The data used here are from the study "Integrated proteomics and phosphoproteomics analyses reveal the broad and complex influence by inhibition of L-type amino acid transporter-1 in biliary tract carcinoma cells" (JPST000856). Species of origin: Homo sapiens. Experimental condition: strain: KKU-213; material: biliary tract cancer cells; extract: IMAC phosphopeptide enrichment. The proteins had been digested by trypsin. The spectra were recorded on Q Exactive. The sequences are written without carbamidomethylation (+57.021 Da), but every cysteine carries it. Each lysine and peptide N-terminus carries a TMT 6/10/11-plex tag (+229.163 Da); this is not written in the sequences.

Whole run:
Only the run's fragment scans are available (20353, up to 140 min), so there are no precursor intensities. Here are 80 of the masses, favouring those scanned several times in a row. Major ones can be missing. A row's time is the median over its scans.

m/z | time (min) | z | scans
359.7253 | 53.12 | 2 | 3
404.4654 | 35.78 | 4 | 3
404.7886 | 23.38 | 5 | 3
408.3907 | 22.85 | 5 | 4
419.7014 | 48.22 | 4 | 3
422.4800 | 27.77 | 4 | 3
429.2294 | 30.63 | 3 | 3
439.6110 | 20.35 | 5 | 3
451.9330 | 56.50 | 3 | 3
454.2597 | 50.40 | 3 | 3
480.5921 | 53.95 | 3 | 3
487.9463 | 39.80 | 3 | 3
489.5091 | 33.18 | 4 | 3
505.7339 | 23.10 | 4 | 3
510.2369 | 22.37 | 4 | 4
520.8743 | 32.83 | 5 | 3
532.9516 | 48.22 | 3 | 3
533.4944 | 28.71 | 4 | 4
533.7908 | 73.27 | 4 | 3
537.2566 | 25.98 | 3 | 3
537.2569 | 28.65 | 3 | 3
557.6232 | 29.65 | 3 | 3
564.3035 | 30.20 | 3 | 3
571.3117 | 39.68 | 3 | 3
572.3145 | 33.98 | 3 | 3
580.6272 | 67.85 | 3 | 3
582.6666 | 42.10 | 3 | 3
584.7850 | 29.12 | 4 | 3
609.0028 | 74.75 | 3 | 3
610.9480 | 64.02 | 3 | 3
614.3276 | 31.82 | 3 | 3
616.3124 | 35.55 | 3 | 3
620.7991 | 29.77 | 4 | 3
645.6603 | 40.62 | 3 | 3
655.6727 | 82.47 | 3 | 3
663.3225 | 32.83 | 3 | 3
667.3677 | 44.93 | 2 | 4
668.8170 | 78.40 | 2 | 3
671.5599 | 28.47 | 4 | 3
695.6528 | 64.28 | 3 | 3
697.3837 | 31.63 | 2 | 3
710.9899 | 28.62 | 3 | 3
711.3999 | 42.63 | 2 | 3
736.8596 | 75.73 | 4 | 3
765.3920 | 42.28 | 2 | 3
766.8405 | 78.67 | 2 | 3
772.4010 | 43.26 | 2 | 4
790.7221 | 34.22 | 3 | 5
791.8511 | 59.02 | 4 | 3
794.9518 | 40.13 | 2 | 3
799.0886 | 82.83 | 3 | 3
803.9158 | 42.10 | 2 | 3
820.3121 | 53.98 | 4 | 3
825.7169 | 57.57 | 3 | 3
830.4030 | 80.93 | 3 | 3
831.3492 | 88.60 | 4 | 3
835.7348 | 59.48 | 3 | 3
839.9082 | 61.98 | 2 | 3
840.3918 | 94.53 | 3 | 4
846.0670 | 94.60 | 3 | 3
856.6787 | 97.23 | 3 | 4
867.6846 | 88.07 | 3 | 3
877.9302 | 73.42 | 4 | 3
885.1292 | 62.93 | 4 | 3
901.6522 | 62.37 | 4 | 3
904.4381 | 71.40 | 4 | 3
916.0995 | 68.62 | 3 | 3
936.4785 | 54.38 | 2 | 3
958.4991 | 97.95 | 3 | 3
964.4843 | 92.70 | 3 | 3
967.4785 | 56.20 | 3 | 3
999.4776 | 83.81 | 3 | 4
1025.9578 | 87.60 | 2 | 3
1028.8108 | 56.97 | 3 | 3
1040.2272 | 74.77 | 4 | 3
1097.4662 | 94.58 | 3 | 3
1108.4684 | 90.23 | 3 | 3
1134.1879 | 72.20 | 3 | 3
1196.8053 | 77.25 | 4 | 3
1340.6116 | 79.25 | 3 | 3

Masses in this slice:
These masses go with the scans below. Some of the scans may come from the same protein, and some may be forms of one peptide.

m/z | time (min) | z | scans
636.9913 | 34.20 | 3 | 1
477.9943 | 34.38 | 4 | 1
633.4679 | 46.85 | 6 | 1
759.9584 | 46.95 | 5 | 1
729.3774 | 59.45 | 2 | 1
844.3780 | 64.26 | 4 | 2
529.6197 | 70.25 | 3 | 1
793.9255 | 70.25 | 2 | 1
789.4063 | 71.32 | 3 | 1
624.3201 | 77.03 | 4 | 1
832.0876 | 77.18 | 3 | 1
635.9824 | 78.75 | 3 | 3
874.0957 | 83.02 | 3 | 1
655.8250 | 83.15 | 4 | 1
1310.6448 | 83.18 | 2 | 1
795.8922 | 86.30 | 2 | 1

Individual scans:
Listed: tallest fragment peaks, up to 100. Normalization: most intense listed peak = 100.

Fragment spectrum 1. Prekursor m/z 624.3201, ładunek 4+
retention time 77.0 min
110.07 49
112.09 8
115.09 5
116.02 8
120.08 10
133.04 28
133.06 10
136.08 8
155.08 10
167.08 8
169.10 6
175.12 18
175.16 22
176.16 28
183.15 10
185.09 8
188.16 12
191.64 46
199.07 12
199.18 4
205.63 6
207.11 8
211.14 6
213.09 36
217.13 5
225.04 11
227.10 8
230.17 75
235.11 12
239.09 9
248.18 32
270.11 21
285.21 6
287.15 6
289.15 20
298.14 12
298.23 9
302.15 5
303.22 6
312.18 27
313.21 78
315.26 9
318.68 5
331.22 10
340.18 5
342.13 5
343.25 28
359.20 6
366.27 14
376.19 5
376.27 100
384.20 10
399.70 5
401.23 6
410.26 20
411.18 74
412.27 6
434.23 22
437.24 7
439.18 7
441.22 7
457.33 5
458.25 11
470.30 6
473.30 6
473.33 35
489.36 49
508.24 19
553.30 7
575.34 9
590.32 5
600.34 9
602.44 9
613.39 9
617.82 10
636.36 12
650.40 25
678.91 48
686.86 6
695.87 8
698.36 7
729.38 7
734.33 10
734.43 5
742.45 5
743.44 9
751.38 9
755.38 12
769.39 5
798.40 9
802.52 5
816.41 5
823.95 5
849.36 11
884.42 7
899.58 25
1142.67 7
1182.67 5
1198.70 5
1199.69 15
Peak assignments: 376.27: y1 | 489.36: y2 | 602.44: y3 | 802.52: y5 | 899.58: y6 | 650.40: y9^2 | 678.91: y10^2 | 743.44: y11^2 | 411.18: b1 | 508.24: b2 | 734.33: b4 | 849.36: b5 | 734.43: y11-H2O^2 | 410.26: b2-H3PO4 | 636.36: b4-H3PO4 | 751.38: b5-H3PO4 | 298.14: internal PAE | 302.15: internal GPF | 342.13: internal PED | 401.23: internal PFR | 439.18: internal PPED | 458.25: internal GPFR | 698.36: internal PFRPAE | 112.09: R-NH3 immonium | 120.08: F immonium | 133.04: C(cam) immonium | 230.17: whole tag
Leading candidate: T[Phospho]PPEDCEGPFRPAEILK
Estimated confidence: strong, 90%
Source protein: Nuclear pore complex protein Nup153 (NUP153, P49790)

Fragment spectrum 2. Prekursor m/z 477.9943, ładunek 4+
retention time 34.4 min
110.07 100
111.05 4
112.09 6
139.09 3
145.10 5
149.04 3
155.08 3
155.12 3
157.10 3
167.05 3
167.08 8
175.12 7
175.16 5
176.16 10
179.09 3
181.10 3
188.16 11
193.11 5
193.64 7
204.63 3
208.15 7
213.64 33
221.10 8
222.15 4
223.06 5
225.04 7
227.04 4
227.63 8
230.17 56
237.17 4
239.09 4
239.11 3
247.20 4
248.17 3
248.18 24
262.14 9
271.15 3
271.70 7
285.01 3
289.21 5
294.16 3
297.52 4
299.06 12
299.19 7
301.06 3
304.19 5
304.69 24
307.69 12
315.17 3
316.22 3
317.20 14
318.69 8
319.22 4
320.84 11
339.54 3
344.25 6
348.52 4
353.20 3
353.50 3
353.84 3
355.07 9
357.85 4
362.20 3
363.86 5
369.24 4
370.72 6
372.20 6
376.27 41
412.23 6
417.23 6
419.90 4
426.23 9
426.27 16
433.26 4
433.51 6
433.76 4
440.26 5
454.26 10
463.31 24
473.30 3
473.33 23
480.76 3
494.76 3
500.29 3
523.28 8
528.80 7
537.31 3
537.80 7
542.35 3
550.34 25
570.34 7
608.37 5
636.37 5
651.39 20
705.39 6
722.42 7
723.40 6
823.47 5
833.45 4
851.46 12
Peak assignments: 376.27: y1 | 463.31: y2 | 550.34: y3 | 651.39: y4 | 722.42: y5 | 823.47: y6 | 412.23: y6^2 | 480.76: y7^2 | 320.84: y7^3 | 317.20: b1 | 454.26: b2 | 227.63: b2^2 | 705.39: y5-NH3 | 523.28: b3-H3PO4 | 262.14: b3-H3PO4^2 | 636.37: b4-H3PO4 | 318.69: b4-H3PO4^2 | 723.40: b5-H3PO4 | 362.20: b5-H3PO4^2 | 851.46: b6-H3PO4 | 426.23: b6-H3PO4^2 | 494.76: b7-H3PO4^2 | 289.21: a1 | 426.27: a2 | 221.10: internal HT-H2O | 239.11: internal HT | 110.07: H immonium | 230.17: whole tag
Leading candidate: SHS[Phospho]LSQHTATSSK
Estimated confidence: very strong, 98%
Source protein: Nuclear pore complex protein Nup153 (NUP153, P49790)

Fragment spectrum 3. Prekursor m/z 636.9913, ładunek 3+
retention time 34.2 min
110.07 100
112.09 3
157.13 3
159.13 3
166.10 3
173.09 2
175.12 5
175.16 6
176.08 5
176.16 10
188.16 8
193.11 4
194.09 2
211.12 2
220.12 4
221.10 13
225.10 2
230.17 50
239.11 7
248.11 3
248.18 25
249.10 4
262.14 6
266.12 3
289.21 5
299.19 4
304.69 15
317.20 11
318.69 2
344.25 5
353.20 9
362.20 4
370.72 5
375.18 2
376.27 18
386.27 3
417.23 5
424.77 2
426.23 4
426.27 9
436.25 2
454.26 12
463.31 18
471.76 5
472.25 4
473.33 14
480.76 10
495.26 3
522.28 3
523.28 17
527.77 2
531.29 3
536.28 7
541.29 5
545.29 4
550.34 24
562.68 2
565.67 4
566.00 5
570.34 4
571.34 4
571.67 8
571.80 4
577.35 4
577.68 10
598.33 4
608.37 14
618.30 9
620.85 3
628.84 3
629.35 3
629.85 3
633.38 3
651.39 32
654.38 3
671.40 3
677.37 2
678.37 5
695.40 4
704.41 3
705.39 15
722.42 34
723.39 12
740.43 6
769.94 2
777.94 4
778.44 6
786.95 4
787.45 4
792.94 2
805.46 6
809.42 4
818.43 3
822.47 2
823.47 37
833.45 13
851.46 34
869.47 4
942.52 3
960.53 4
Same neutral mass as scan 2, at another charge and at about the same time. A modification may sit on another residue here, which would move the fragments between the two sites. Recurring here: scan 2's b2, y1, y2, y3, y4, y5, y6 and y7^2.
Peak assignments: 376.27: y1 | 463.31: y2 | 550.34: y3 | 651.39: y4 | 722.42: y5 | 823.47: y6 | 960.53: y7 | 480.76: y7^2 | 317.20: b1 | 454.26: b2 | 541.29: b3 | 654.38: b4 | 633.38: y4-H2O | 704.41: y5-H2O | 805.46: y6-H2O | 942.52: y7-H2O | 471.76: y7-H2O^2 | 472.25: y7-NH3^2 | 536.28: y8-NH3^2 | 436.25: b2-H2O | 523.28: b3-H2O | 262.14: b3-H2O^2 | 318.69: b4-H2O^2 | 723.39: b5-H3PO4 | 362.20: b5-H3PO4^2 | 851.46: b6-H3PO4 | 426.23: b6-H3PO4^2 | 545.29: b8-H3PO4^2 | 289.21: a1 | 426.27: a2 | 173.09: internal TA | 211.12: internal HT-CO | 221.10: internal HT-H2O | 225.10: internal HS | 239.11: internal HT | 266.12: internal QH | 110.07: H immonium | 230.17: whole tag
Leading candidate: SHSLS[Phospho]QHTATSSK
Estimated confidence: moderate, 75%
Could also be: SHS[Phospho]LSQHTATSSK [very weak, 25%]
Positional isomers that this scan does not fully resolve.
Source protein: Nuclear pore complex protein Nup153 (NUP153, P49790)

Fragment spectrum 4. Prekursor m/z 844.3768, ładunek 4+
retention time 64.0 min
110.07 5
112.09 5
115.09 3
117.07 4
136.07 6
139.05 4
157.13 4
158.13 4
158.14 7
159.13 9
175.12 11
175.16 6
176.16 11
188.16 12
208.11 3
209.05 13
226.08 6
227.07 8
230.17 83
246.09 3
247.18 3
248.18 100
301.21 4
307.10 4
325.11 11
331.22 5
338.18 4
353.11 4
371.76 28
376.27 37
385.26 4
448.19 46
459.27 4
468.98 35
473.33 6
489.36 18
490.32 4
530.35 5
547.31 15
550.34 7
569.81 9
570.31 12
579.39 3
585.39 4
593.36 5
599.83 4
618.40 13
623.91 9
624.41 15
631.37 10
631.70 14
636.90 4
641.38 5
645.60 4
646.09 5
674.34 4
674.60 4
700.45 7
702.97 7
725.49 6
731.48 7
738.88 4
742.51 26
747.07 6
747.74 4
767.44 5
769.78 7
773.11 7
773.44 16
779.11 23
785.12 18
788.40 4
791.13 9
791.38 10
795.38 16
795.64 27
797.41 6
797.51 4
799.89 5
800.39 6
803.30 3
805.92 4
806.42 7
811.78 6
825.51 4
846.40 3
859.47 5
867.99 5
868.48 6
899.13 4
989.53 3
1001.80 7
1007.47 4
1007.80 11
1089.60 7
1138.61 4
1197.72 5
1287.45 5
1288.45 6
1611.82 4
Peak assignments: nothing assigned
Leading candidate: no reliable match

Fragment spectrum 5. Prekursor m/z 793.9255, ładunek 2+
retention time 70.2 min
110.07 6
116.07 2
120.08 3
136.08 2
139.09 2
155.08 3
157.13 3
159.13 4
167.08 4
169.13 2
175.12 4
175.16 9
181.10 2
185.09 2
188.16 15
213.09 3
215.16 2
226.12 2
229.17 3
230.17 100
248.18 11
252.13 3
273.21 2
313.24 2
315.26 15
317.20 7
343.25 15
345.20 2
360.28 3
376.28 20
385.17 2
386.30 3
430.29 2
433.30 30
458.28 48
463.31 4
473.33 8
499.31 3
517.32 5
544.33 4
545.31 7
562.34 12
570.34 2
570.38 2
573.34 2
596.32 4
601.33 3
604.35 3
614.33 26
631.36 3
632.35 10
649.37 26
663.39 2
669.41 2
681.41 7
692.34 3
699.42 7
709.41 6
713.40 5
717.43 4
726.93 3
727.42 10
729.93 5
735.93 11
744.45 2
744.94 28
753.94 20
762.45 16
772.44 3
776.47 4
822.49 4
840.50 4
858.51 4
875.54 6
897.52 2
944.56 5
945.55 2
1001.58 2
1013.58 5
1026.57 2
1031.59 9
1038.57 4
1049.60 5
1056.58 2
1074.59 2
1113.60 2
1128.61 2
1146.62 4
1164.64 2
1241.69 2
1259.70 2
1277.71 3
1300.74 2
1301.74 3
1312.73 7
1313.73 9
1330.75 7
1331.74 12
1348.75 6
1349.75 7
Peak assignments: 376.28: y1 | 433.30: y2 | 562.34: y3 | 649.37: y4 | 762.45: y5 | 875.54: y6 | 343.25: b1 | 458.28: b2 | 545.31: b3 | 544.33: y3-H2O | 631.36: y4-H2O | 632.35: y4-NH3 | 744.45: y5-H2O | 858.51: y6-NH3 | 944.56: y7-H3PO4 | 1031.59: y8-H3PO4 | 1146.62: y9-H3PO4 | 614.33: b4-H3PO4 | 727.42: b5-H3PO4 | 840.50: b6-H3PO4 | 1056.58: b8-H3PO4 | 1113.60: b9-H3PO4 | 315.26: a1 | 430.29: a2 | 517.32: a3 | 744.94: precursor-H3PO4^2 | 230.17: whole tag
Leading candidate: LDSS[Phospho]IISEGK
Estimated confidence: very strong, 99%
Source protein: Cell division cycle protein 27 homolog (CDC27, P30260)

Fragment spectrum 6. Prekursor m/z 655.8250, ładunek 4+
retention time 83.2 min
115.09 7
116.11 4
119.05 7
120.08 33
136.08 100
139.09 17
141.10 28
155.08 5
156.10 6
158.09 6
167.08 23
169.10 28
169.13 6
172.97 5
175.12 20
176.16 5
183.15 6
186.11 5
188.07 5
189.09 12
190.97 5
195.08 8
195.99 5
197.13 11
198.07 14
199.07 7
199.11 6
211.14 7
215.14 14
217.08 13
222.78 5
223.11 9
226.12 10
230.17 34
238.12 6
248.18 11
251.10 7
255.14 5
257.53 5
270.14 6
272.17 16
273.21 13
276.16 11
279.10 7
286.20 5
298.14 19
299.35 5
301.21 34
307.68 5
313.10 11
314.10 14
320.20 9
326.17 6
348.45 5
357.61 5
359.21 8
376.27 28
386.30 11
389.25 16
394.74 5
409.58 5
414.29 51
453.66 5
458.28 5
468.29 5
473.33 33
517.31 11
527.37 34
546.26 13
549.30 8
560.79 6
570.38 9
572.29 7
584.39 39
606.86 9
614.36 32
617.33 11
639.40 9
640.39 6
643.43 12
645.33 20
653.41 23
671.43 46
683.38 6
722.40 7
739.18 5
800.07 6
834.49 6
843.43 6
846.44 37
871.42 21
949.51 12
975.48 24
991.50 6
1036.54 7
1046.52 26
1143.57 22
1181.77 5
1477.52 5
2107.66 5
Peak assignments: 175.12: y1 | 276.16: y2 | 389.25: y3 | 517.31: y4 | 614.36: y5 | 307.68: y5^2 | 301.21: b1 | 414.29: b2 | 527.37: b3 | 584.39: b4 | 671.43: b5 | 834.49: b6 | 949.51: b7 | 1036.54: b8 | 158.09: y1-NH3 | 683.38: y6-H3PO4 | 846.44: y7-H3PO4 | 975.48: y8-H3PO4 | 1046.52: y9-H3PO4 | 1143.57: y10-H3PO4 | 572.29: y10-H3PO4^2 | 653.41: b5-H2O | 273.21: a1 | 386.30: a2 | 643.43: a5 | 141.10: internal PA-CO | 169.10: internal PA | 189.09: internal SE-CO | 197.13: internal LT-H2O | 199.07: internal SE-H2O | 199.11: internal TP | 215.14: internal LT | 217.08: internal SE | 223.11: internal SY-CO | 226.12: internal PQ | 251.10: internal SY | 270.14: internal TPA | 279.10: internal YD | 298.14: internal PAE | 136.08: Y immonium | 230.17: whole tag
Leading candidate: AILGSYDSELTPAEYS[Phospho]PQLTR
Estimated confidence: very strong, 99%
Source protein: Mitotic spindle assembly checkpoint protein MAD1 (MAD1L1, Q9Y6D9)

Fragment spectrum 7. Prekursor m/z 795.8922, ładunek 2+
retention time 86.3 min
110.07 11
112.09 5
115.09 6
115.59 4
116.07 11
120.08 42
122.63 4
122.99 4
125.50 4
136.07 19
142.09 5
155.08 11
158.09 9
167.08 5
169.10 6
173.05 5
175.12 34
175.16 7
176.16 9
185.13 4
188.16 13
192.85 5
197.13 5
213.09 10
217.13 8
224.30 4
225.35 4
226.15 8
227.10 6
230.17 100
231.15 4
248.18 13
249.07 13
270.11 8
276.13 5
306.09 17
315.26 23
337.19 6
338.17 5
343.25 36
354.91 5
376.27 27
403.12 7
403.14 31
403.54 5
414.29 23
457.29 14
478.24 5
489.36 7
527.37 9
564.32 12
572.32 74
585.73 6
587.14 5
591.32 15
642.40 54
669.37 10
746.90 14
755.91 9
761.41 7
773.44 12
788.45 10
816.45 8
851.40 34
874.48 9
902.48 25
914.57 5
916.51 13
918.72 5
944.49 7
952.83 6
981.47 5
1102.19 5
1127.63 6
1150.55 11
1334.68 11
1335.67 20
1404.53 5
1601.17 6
Peak assignments: 175.12: y1 | 343.25: b1 | 414.29: b2 | 527.37: b3 | 642.40: b4 | 773.44: b5 | 902.48: b6 | 158.09: y1-NH3 | 478.24: y4-H3PO4 | 591.32: y5-H3PO4 | 851.40: y7-H3PO4 | 1150.55: y10-H3PO4 | 315.26: a1 | 874.48: a6 | 746.90: precursor-H3PO4^2 | 112.09: R-NH3 immonium | 136.07: Y immonium | 230.17: whole tag
Leading candidate: LALDMEIS[Phospho]AYR
Estimated confidence: very strong, 99%
Source protein: Lamin-B1 (LMNB1, P20700)

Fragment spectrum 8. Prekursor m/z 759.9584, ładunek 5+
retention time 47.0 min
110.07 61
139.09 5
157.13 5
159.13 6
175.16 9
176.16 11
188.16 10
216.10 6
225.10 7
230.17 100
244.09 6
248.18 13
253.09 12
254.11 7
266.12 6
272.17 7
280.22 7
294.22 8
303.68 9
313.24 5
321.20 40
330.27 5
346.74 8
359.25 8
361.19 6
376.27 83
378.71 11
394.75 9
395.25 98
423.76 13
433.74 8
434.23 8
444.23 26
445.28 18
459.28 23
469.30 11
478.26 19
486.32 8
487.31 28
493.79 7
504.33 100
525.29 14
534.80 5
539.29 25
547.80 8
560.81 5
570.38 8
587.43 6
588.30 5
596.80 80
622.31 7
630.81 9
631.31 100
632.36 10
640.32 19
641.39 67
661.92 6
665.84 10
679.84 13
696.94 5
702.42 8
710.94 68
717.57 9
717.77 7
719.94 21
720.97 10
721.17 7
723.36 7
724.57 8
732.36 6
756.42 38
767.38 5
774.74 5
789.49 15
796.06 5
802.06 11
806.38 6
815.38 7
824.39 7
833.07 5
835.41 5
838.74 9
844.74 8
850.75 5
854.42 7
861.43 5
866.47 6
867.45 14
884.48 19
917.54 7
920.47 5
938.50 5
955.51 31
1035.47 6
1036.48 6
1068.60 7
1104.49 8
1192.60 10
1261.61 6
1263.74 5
Peak assignments: 376.27: y1 | 504.33: y2 | 641.39: y3 | 321.20: y3^2 | 756.42: y4 | 378.71: y4^2 | 884.48: y5 | 955.51: y6 | 478.26: y6^2 | 1068.60: y7 | 534.80: y7^2 | 587.43: b1 | 294.22: b1^2 | 789.49: b3 | 395.25: b3^2 | 423.76: b4^2 | 917.54: b5 | 459.28: b5^2 | 539.29: b6^2 | 1192.60: b7 | 596.80: b7^2 | 359.25: y1-NH3 | 486.32: y2-H2O | 487.31: y2-NH3 | 866.47: y5-H2O | 867.45: y5-NH3 | 433.74: y5-H2O^2 | 434.23: y5-NH3^2 | 938.50: y6-NH3 | 1261.61: b8-H3PO4 | 631.31: b8-H3PO4^2 | 679.84: b9-H3PO4^2 | 723.36: b10-H3PO4^2 | 824.39: b12-H3PO4^2 | 216.10: internal SQ | 225.10: internal DH-CO | 244.09: internal EN | 253.09: internal DH | 266.12: internal HQ | 110.07: H immonium | 230.17: whole tag
Leading candidate: KSDGACDS[Phospho]PSSDKENS[Phospho]SQIAQDHQK
Estimated confidence: weak, 45%
Could also be: KSDGACDS[Phospho]PSSDKENSS[Phospho]QIAQDHQK [very weak, 35%]; KSDGACDS[Phospho]PSS[Phospho]DKENSSQIAQDHQK [very weak, 10%]
Positional isomers that this scan does not fully resolve.
Source protein: Tyrosine-protein kinase BAZ1B (BAZ1B, Q9UIG0)

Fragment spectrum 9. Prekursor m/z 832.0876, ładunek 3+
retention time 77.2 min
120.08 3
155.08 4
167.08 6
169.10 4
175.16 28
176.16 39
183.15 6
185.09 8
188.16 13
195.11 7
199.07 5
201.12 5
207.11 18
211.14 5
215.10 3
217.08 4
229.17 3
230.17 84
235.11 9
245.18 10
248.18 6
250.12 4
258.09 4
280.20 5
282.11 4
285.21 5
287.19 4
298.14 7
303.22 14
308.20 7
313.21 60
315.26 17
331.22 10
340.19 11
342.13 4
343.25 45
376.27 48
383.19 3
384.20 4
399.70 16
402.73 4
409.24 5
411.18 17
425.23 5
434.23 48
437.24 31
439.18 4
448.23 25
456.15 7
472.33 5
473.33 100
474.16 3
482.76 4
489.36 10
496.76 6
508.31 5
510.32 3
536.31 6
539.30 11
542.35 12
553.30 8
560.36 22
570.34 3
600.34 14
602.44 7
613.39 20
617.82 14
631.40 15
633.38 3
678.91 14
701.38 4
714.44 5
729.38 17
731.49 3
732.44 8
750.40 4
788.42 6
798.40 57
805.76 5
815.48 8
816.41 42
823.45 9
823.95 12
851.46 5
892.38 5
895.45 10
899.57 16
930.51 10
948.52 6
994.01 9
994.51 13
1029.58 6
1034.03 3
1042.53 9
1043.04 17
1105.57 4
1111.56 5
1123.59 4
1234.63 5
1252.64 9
Same neutral mass as scan 1, at another charge and at about the same time. The peaks in common include scan 1's b1, y1, y2, y3, y6 and y10^2.
Peak assignments: 376.27: y1 | 489.36: y2 | 245.18: y2^2 | 602.44: y3 | 731.49: y4 | 899.57: y6 | 678.91: y10^2 | 823.45: y12^2 | 994.01: y15^2 | 1042.53: y16^2 | 411.18: b1 | 1034.03: y16-NH3^2 | 383.19: a1 | 120.08: F immonium | 230.17: whole tag | 823.95: y12^2 13C | 994.51: y15^2 13C | 1043.04: y16^2 13C
Leading candidate: T[Phospho]PPEDCEGPFRPAEILK
Estimated confidence: strong, 90%
Source protein: Nuclear pore complex protein Nup153 (NUP153, P49790)

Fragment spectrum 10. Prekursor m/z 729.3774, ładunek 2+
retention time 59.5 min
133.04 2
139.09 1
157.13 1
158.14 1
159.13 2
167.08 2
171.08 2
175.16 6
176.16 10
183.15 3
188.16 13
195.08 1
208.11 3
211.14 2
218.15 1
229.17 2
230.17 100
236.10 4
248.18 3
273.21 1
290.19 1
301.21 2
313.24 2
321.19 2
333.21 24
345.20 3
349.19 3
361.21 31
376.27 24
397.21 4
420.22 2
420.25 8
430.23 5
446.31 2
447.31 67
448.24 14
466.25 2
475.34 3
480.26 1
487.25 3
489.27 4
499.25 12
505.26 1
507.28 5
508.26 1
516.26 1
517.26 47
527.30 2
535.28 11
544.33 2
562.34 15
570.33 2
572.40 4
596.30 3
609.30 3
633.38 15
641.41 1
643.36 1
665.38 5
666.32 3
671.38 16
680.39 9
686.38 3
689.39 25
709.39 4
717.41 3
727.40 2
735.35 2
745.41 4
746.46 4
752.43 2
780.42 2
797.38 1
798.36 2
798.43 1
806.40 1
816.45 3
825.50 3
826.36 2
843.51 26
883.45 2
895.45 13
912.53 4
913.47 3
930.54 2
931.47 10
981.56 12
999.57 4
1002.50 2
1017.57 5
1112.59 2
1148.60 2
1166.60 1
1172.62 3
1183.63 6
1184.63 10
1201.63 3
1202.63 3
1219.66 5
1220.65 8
Peak assignments: 376.27: y1 | 447.31: y2 | 562.34: y3 | 633.38: y4 | 746.46: y5 | 843.51: y6 | 361.21: b1 | 448.24: b2 | 544.33: y3-H2O | 825.50: y6-H2O | 912.53: y7-H3PO4 | 999.57: y8-H3PO4 | 430.23: b2-H2O | 517.26: b3-H3PO4 | 727.40: b5-H3PO4 | 798.43: b6-H3PO4 | 913.47: b7-H3PO4 | 333.21: a1 | 420.25: a2 | 680.39: precursor-H3PO4^2 | 183.15: internal PL-CO | 211.14: internal PL | 397.21: internal PLAD | 230.17: whole tag
Leading candidate: MSS[Phospho]PLADAK
Estimated confidence: very strong, 98%
Source protein: Nuclear pore complex protein Nup153 (NUP153, P49790)

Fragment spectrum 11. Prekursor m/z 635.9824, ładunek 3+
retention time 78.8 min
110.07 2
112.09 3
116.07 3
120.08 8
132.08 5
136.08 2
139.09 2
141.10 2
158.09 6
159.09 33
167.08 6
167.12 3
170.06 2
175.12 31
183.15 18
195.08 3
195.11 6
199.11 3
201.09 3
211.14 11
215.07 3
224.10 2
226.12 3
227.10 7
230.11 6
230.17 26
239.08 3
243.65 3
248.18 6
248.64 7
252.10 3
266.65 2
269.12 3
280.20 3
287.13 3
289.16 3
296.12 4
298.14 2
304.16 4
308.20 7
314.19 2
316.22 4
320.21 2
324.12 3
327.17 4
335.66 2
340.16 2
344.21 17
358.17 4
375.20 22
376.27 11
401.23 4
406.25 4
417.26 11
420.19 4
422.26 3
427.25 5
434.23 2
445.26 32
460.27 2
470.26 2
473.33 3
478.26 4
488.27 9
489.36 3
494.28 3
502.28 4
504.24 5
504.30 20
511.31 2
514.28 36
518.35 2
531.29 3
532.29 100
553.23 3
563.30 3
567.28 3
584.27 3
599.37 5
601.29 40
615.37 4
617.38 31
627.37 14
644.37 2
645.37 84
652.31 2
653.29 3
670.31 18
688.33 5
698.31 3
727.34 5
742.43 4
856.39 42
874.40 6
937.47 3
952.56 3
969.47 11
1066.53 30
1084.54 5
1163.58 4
Peak assignments: 175.12: y1 | 304.16: y2 | 375.20: y3 | 504.24: y4 | 601.29: y5 | 344.21: b1 | 445.26: b2 | 532.29: b3 | 645.37: b4 | 742.43: b5 | 952.56: b7 | 158.09: y1-NH3 | 287.13: y2-NH3 | 358.17: y3-NH3 | 584.27: y5-NH3 | 670.31: y6-H3PO4 | 335.66: y6-H3PO4^2 | 856.39: y7-H3PO4 | 969.47: y8-H3PO4 | 1066.53: y9-H3PO4 | 1163.58: y10-H3PO4 | 427.25: b2-H2O | 514.28: b3-H2O | 627.37: b4-H2O | 316.22: a1 | 417.26: a2 | 504.30: a3 | 617.38: a4 | 167.12: internal PP-CO | 183.15: internal LP-CO | 195.11: internal PP | 199.11: internal PE-CO | 201.09: internal EA | 211.14: internal LP | 227.10: internal PE | 298.14: internal PEA | 308.20: internal LPP | 494.28: internal PPLW | 112.09: R-NH3 immonium | 159.09: W immonium | 230.17: whole tag
Leading candidate: NTSLPPLWS[Phospho]PEAER
Estimated confidence: very strong, 99%
Source protein: Nuclear pore complex protein Nup153 (NUP153, P49790)

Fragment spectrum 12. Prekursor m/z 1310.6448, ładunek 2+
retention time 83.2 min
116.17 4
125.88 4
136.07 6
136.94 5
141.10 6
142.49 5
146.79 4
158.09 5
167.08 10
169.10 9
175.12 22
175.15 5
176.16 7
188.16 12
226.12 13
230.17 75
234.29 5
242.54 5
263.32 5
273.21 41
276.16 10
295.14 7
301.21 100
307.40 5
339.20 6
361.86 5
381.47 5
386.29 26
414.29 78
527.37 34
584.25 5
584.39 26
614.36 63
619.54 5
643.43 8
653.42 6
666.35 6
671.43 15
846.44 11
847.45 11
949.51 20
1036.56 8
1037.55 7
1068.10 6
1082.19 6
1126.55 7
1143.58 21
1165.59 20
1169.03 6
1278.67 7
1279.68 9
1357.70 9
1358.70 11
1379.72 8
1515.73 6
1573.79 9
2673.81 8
Same neutral mass as scan 6, at another charge and at about the same time. Shared peaks include that scan's b2, b3, b4, b5, b7, y1, y2 and y5.
Peak assignments: 175.12: y1 | 276.16: y2 | 614.36: y5 | 301.21: b1 | 414.29: b2 | 527.37: b3 | 584.39: b4 | 671.43: b5 | 949.51: b7 | 1165.59: b9 | 1278.67: b10 | 1379.72: b11 | 158.09: y1-NH3 | 846.44: y7-H3PO4 | 1143.58: y10-H3PO4 | 1357.70: y12-H3PO4 | 1573.79: y14-H3PO4 | 653.42: b5-H2O | 273.21: a1 | 386.29: a2 | 643.43: a5 | 141.10: internal PA-CO | 169.10: internal PA | 226.12: internal PQ | 339.20: internal PQL | 136.07: Y immonium | 230.17: whole tag | 847.45: y7-H3PO4 13C | 1279.68: b10 13C | 1358.70: y12-H3PO4 13C
Leading candidate: AILGSYDSELTPAEYS[Phospho]PQLTR
Estimated confidence: very strong, 99%
Source protein: Mitotic spindle assembly checkpoint protein MAD1 (MAD1L1, Q9Y6D9)

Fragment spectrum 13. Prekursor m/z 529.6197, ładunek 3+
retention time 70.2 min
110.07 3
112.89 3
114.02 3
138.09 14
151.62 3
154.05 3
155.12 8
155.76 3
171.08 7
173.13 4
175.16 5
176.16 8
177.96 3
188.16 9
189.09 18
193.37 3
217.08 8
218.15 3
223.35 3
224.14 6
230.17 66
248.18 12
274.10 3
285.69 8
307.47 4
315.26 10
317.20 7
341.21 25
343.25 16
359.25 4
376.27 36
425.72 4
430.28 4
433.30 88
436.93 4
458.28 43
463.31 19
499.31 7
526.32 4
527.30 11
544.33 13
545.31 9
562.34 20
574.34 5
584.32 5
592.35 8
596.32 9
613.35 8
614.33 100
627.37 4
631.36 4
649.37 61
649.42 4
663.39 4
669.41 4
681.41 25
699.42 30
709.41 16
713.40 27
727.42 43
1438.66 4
Same neutral mass as scan 5, in a different charge state and at about the same time. Recurring here: scan 5's b1, b2, b3, y1, y2, y3 and y4.
Peak assignments: 376.27: y1 | 433.30: y2 | 562.34: y3 | 649.37: y4 | 343.25: b1 | 458.28: b2 | 545.31: b3 | 359.25: y1-NH3 | 544.33: y3-H2O | 631.36: y4-H2O | 527.30: b3-H2O | 614.33: b4-H3PO4 | 727.42: b5-H3PO4 | 315.26: a1 | 430.28: a2 | 189.09: internal SE-CO | 217.08: internal SE | 274.10: internal SEG | 230.17: whole tag
Leading candidate: LDSS[Phospho]IISEGK
Estimated confidence: strong, 95%
Source protein: Cell division cycle protein 27 homolog (CDC27, P30260)

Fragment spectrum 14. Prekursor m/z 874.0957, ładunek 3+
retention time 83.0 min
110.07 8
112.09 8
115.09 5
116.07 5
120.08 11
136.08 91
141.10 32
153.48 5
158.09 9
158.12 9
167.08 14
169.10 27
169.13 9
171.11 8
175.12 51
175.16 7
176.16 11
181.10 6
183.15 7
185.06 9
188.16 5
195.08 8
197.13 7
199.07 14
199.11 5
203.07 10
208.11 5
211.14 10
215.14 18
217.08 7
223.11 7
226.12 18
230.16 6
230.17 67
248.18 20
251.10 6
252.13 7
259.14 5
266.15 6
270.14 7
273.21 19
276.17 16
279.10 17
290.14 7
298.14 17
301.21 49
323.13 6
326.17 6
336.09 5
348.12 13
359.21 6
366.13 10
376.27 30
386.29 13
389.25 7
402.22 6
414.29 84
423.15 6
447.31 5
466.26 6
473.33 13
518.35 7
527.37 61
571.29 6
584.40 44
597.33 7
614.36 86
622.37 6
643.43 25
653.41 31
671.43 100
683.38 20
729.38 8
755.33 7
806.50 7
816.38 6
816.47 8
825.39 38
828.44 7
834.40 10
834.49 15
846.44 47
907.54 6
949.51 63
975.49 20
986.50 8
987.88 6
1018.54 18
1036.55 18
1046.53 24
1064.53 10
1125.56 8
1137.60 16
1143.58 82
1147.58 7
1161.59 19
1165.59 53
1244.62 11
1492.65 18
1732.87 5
The same neutral mass as scan 6, in a different charge state and at about the same time. Shared peaks include that scan's b5, b6, b7, b8, y1, y2, y3 and y5.
Peak assignments: 175.12: y1 | 276.17: y2 | 389.25: y3 | 614.36: y5 | 301.21: b1 | 414.29: b2 | 527.37: b3 | 584.40: b4 | 671.43: b5 | 834.49: b6 | 949.51: b7 | 1036.55: b8 | 1165.59: b9 | 158.09: y1-NH3 | 259.14: y2-NH3 | 597.33: y5-NH3 | 683.38: y6-H3PO4 | 846.44: y7-H3PO4 | 975.49: y8-H3PO4 | 1046.53: y9-H3PO4 | 1143.58: y10-H3PO4 | 1244.62: y11-H3PO4 | 653.41: b5-H2O | 816.47: b6-H2O | 1018.54: b8-H2O | 1147.58: b9-H2O | 273.21: a1 | 386.29: a2 | 643.43: a5 | 806.50: a6 | 1137.60: a9 | 141.10: internal PA-CO | 169.10: internal PA | 171.11: internal LG | 181.10: internal TP-H2O | 185.06: internal DS-H2O | 197.13: internal LT-H2O | 199.07: internal SE-H2O | 199.11: internal TP | 203.07: internal DS | 215.14: internal LT | 217.08: internal SE | 223.11: internal SY-CO | 226.12: internal PQ | 251.10: internal SY | 252.13: internal TPA-H2O | 270.14: internal TPA | 279.10: internal YD | 298.14: internal PAE | 348.12: internal SYD-H2O | 366.13: internal SYD | 423.15: internal GSYD | 112.09: R-NH3 immonium | 136.08: Y immonium | 230.17: whole tag
Leading candidate: AILGSYDSELTPAEYS[Phospho]PQLTR
Estimated confidence: very strong, 99%
Source protein: Mitotic spindle assembly checkpoint protein MAD1 (MAD1L1, Q9Y6D9)

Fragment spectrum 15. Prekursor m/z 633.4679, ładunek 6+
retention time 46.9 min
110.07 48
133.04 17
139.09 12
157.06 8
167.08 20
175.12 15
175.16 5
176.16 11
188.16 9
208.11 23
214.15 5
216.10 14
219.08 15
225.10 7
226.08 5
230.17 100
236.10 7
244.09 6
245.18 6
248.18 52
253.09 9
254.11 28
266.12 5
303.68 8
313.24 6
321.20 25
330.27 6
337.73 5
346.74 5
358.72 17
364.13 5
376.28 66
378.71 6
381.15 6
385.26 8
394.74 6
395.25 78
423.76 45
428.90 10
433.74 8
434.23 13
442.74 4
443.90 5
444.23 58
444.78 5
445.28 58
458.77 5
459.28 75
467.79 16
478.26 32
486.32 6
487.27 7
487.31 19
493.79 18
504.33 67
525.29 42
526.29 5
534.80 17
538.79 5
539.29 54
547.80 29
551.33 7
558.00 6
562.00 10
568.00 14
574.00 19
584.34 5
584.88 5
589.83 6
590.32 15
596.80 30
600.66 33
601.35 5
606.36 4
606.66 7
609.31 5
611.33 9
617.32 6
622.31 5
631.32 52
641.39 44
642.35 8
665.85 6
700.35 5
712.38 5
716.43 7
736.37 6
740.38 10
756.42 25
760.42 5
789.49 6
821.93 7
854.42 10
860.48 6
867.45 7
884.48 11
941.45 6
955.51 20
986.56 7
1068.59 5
Peak assignments: 376.28: y1 | 504.33: y2 | 641.39: y3 | 321.20: y3^2 | 756.42: y4 | 378.71: y4^2 | 884.48: y5 | 442.74: y5^2 | 955.51: y6 | 478.26: y6^2 | 1068.59: y7 | 534.80: y7^2 | 642.35: y9^2 | 337.73: b2^2 | 789.49: b3 | 395.25: b3^2 | 423.76: b4^2 | 459.28: b5^2 | 539.29: b6^2 | 596.80: b7^2 | 486.32: y2-H2O | 487.31: y2-NH3 | 867.45: y5-NH3 | 433.74: y5-H2O^2 | 434.23: y5-NH3^2 | 526.29: y7-NH3^2 | 589.83: y8-H2O^2 | 590.32: y8-NH3^2 | 631.32: b8-H3PO4^2 | 216.10: internal SQ | 225.10: internal DH-CO | 226.08: internal EN-H2O | 244.09: internal EN | 253.09: internal DH | 266.12: internal HQ | 381.15: internal QDH | 601.35: internal KEN | 110.07: H immonium | 133.04: C(cam) immonium | 230.17: whole tag
Leading candidate: KSDGACDS[Phospho]PSS[Phospho]DKENSSQIAQDHQK
Estimated confidence: weak, 45%
Could also be: KSDGACDS[Phospho]PS[Phospho]SDKENSSQIAQDHQK [very weak, 25%]; KSDGACDS[Phospho]PSSDKENS[Phospho]SQIAQDHQK [very weak, 15%]; KSDGACDS[Phospho]PSSDKENSS[Phospho]QIAQDHQK [very weak, 10%]
Positional isomers that this scan does not fully resolve.
Source protein: Tyrosine-protein kinase BAZ1B (BAZ1B, Q9UIG0)

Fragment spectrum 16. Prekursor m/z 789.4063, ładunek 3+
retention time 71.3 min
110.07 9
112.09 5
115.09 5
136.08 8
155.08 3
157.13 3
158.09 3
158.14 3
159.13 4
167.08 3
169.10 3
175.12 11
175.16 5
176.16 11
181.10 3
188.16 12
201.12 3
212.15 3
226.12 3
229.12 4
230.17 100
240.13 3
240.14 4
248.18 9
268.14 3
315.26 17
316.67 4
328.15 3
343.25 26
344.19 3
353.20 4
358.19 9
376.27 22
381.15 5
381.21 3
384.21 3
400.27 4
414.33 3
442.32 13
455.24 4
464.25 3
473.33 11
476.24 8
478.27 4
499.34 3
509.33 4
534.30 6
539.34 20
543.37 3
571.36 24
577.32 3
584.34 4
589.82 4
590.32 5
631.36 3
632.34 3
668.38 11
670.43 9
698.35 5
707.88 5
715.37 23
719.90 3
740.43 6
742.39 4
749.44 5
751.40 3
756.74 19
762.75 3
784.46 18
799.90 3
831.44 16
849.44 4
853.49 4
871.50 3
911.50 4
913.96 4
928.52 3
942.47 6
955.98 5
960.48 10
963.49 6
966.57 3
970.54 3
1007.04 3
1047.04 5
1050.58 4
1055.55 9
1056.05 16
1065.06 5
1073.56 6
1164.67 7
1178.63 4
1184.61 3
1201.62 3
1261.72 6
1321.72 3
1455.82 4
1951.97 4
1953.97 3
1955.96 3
Peak assignments: 376.27: y1 | 539.34: y2 | 668.38: y3 | 831.44: y4 | 960.48: y5 | 1073.56: y6 | 1201.62: y7 | 707.88: y9^2 | 343.25: b1 | 442.32: b2 | 571.36: b3 | 670.43: b4 | 942.47: y5-H2O | 1055.55: y6-H2O | 1184.61: y7-NH3 | 742.39: y10-H3PO4^2 | 799.90: y11-H3PO4^2 | 849.44: y12-H3PO4^2 | 913.96: y13-H3PO4^2 | 963.49: y14-H3PO4^2 | 911.50: b7-H3PO4 | 534.30: b8-H3PO4^2 | 315.26: a1 | 414.33: a2 | 543.37: a3 | 756.74: precursor-H3PO4^3 | 112.09: R-NH3 immonium | 136.08: Y immonium | 230.17: whole tag
Leading candidate: LVEVDS[Phospho]GRQIEYEYK
Estimated confidence: very strong, 99%
Source protein: Lamin-B1 (LMNB1, P20700)

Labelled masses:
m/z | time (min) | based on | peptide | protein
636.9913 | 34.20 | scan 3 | SHSLS[Phospho]QHTATSSK (site uncertain) | NUP153
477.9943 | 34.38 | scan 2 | SHS[Phospho]LSQHTATSSK | NUP153
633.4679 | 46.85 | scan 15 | KSDGACDS[Phospho]PSS[Phospho]DKENSSQIAQDHQK (site uncertain) | BAZ1B
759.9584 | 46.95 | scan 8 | KSDGACDS[Phospho]PSSDKENS[Phospho]SQIAQDHQK (site uncertain) | BAZ1B
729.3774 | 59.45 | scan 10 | MSS[Phospho]PLADAK | NUP153
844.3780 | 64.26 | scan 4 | unassigned | -
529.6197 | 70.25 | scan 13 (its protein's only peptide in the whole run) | LDSS[Phospho]IISEGK | CDC27 (rests on one peptide)
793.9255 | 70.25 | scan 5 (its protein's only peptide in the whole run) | LDSS[Phospho]IISEGK | CDC27 (rests on one peptide)
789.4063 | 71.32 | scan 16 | LVEVDS[Phospho]GRQIEYEYK | LMNB1
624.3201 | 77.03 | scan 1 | T[Phospho]PPEDCEGPFRPAEILK | NUP153
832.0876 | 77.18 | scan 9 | T[Phospho]PPEDCEGPFRPAEILK | NUP153
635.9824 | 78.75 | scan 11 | NTSLPPLWS[Phospho]PEAER | NUP153
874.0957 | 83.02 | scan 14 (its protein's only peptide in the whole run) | AILGSYDSELTPAEYS[Phospho]PQLTR | MAD1L1 (rests on one peptide)
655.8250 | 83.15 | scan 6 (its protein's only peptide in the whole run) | AILGSYDSELTPAEYS[Phospho]PQLTR | MAD1L1 (rests on one peptide)
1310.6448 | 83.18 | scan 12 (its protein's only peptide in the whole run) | AILGSYDSELTPAEYS[Phospho]PQLTR | MAD1L1 (rests on one peptide)
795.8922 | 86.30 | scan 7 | LALDMEIS[Phospho]AYR | LMNB1

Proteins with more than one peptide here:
- Scans 1, 2, 3, 9, 10 and 11: 4 peptides of Nuclear pore complex protein Nup153 (NUP153, P49790). These scans cover residues 201-227, 318-326 and 588-604 of its 1475 residues.
- Scans 7 and 16: 2 peptides of Lamin-B1 (LMNB1, P20700). These scans cover residues 227-241 and 368-378 of its 586 residues.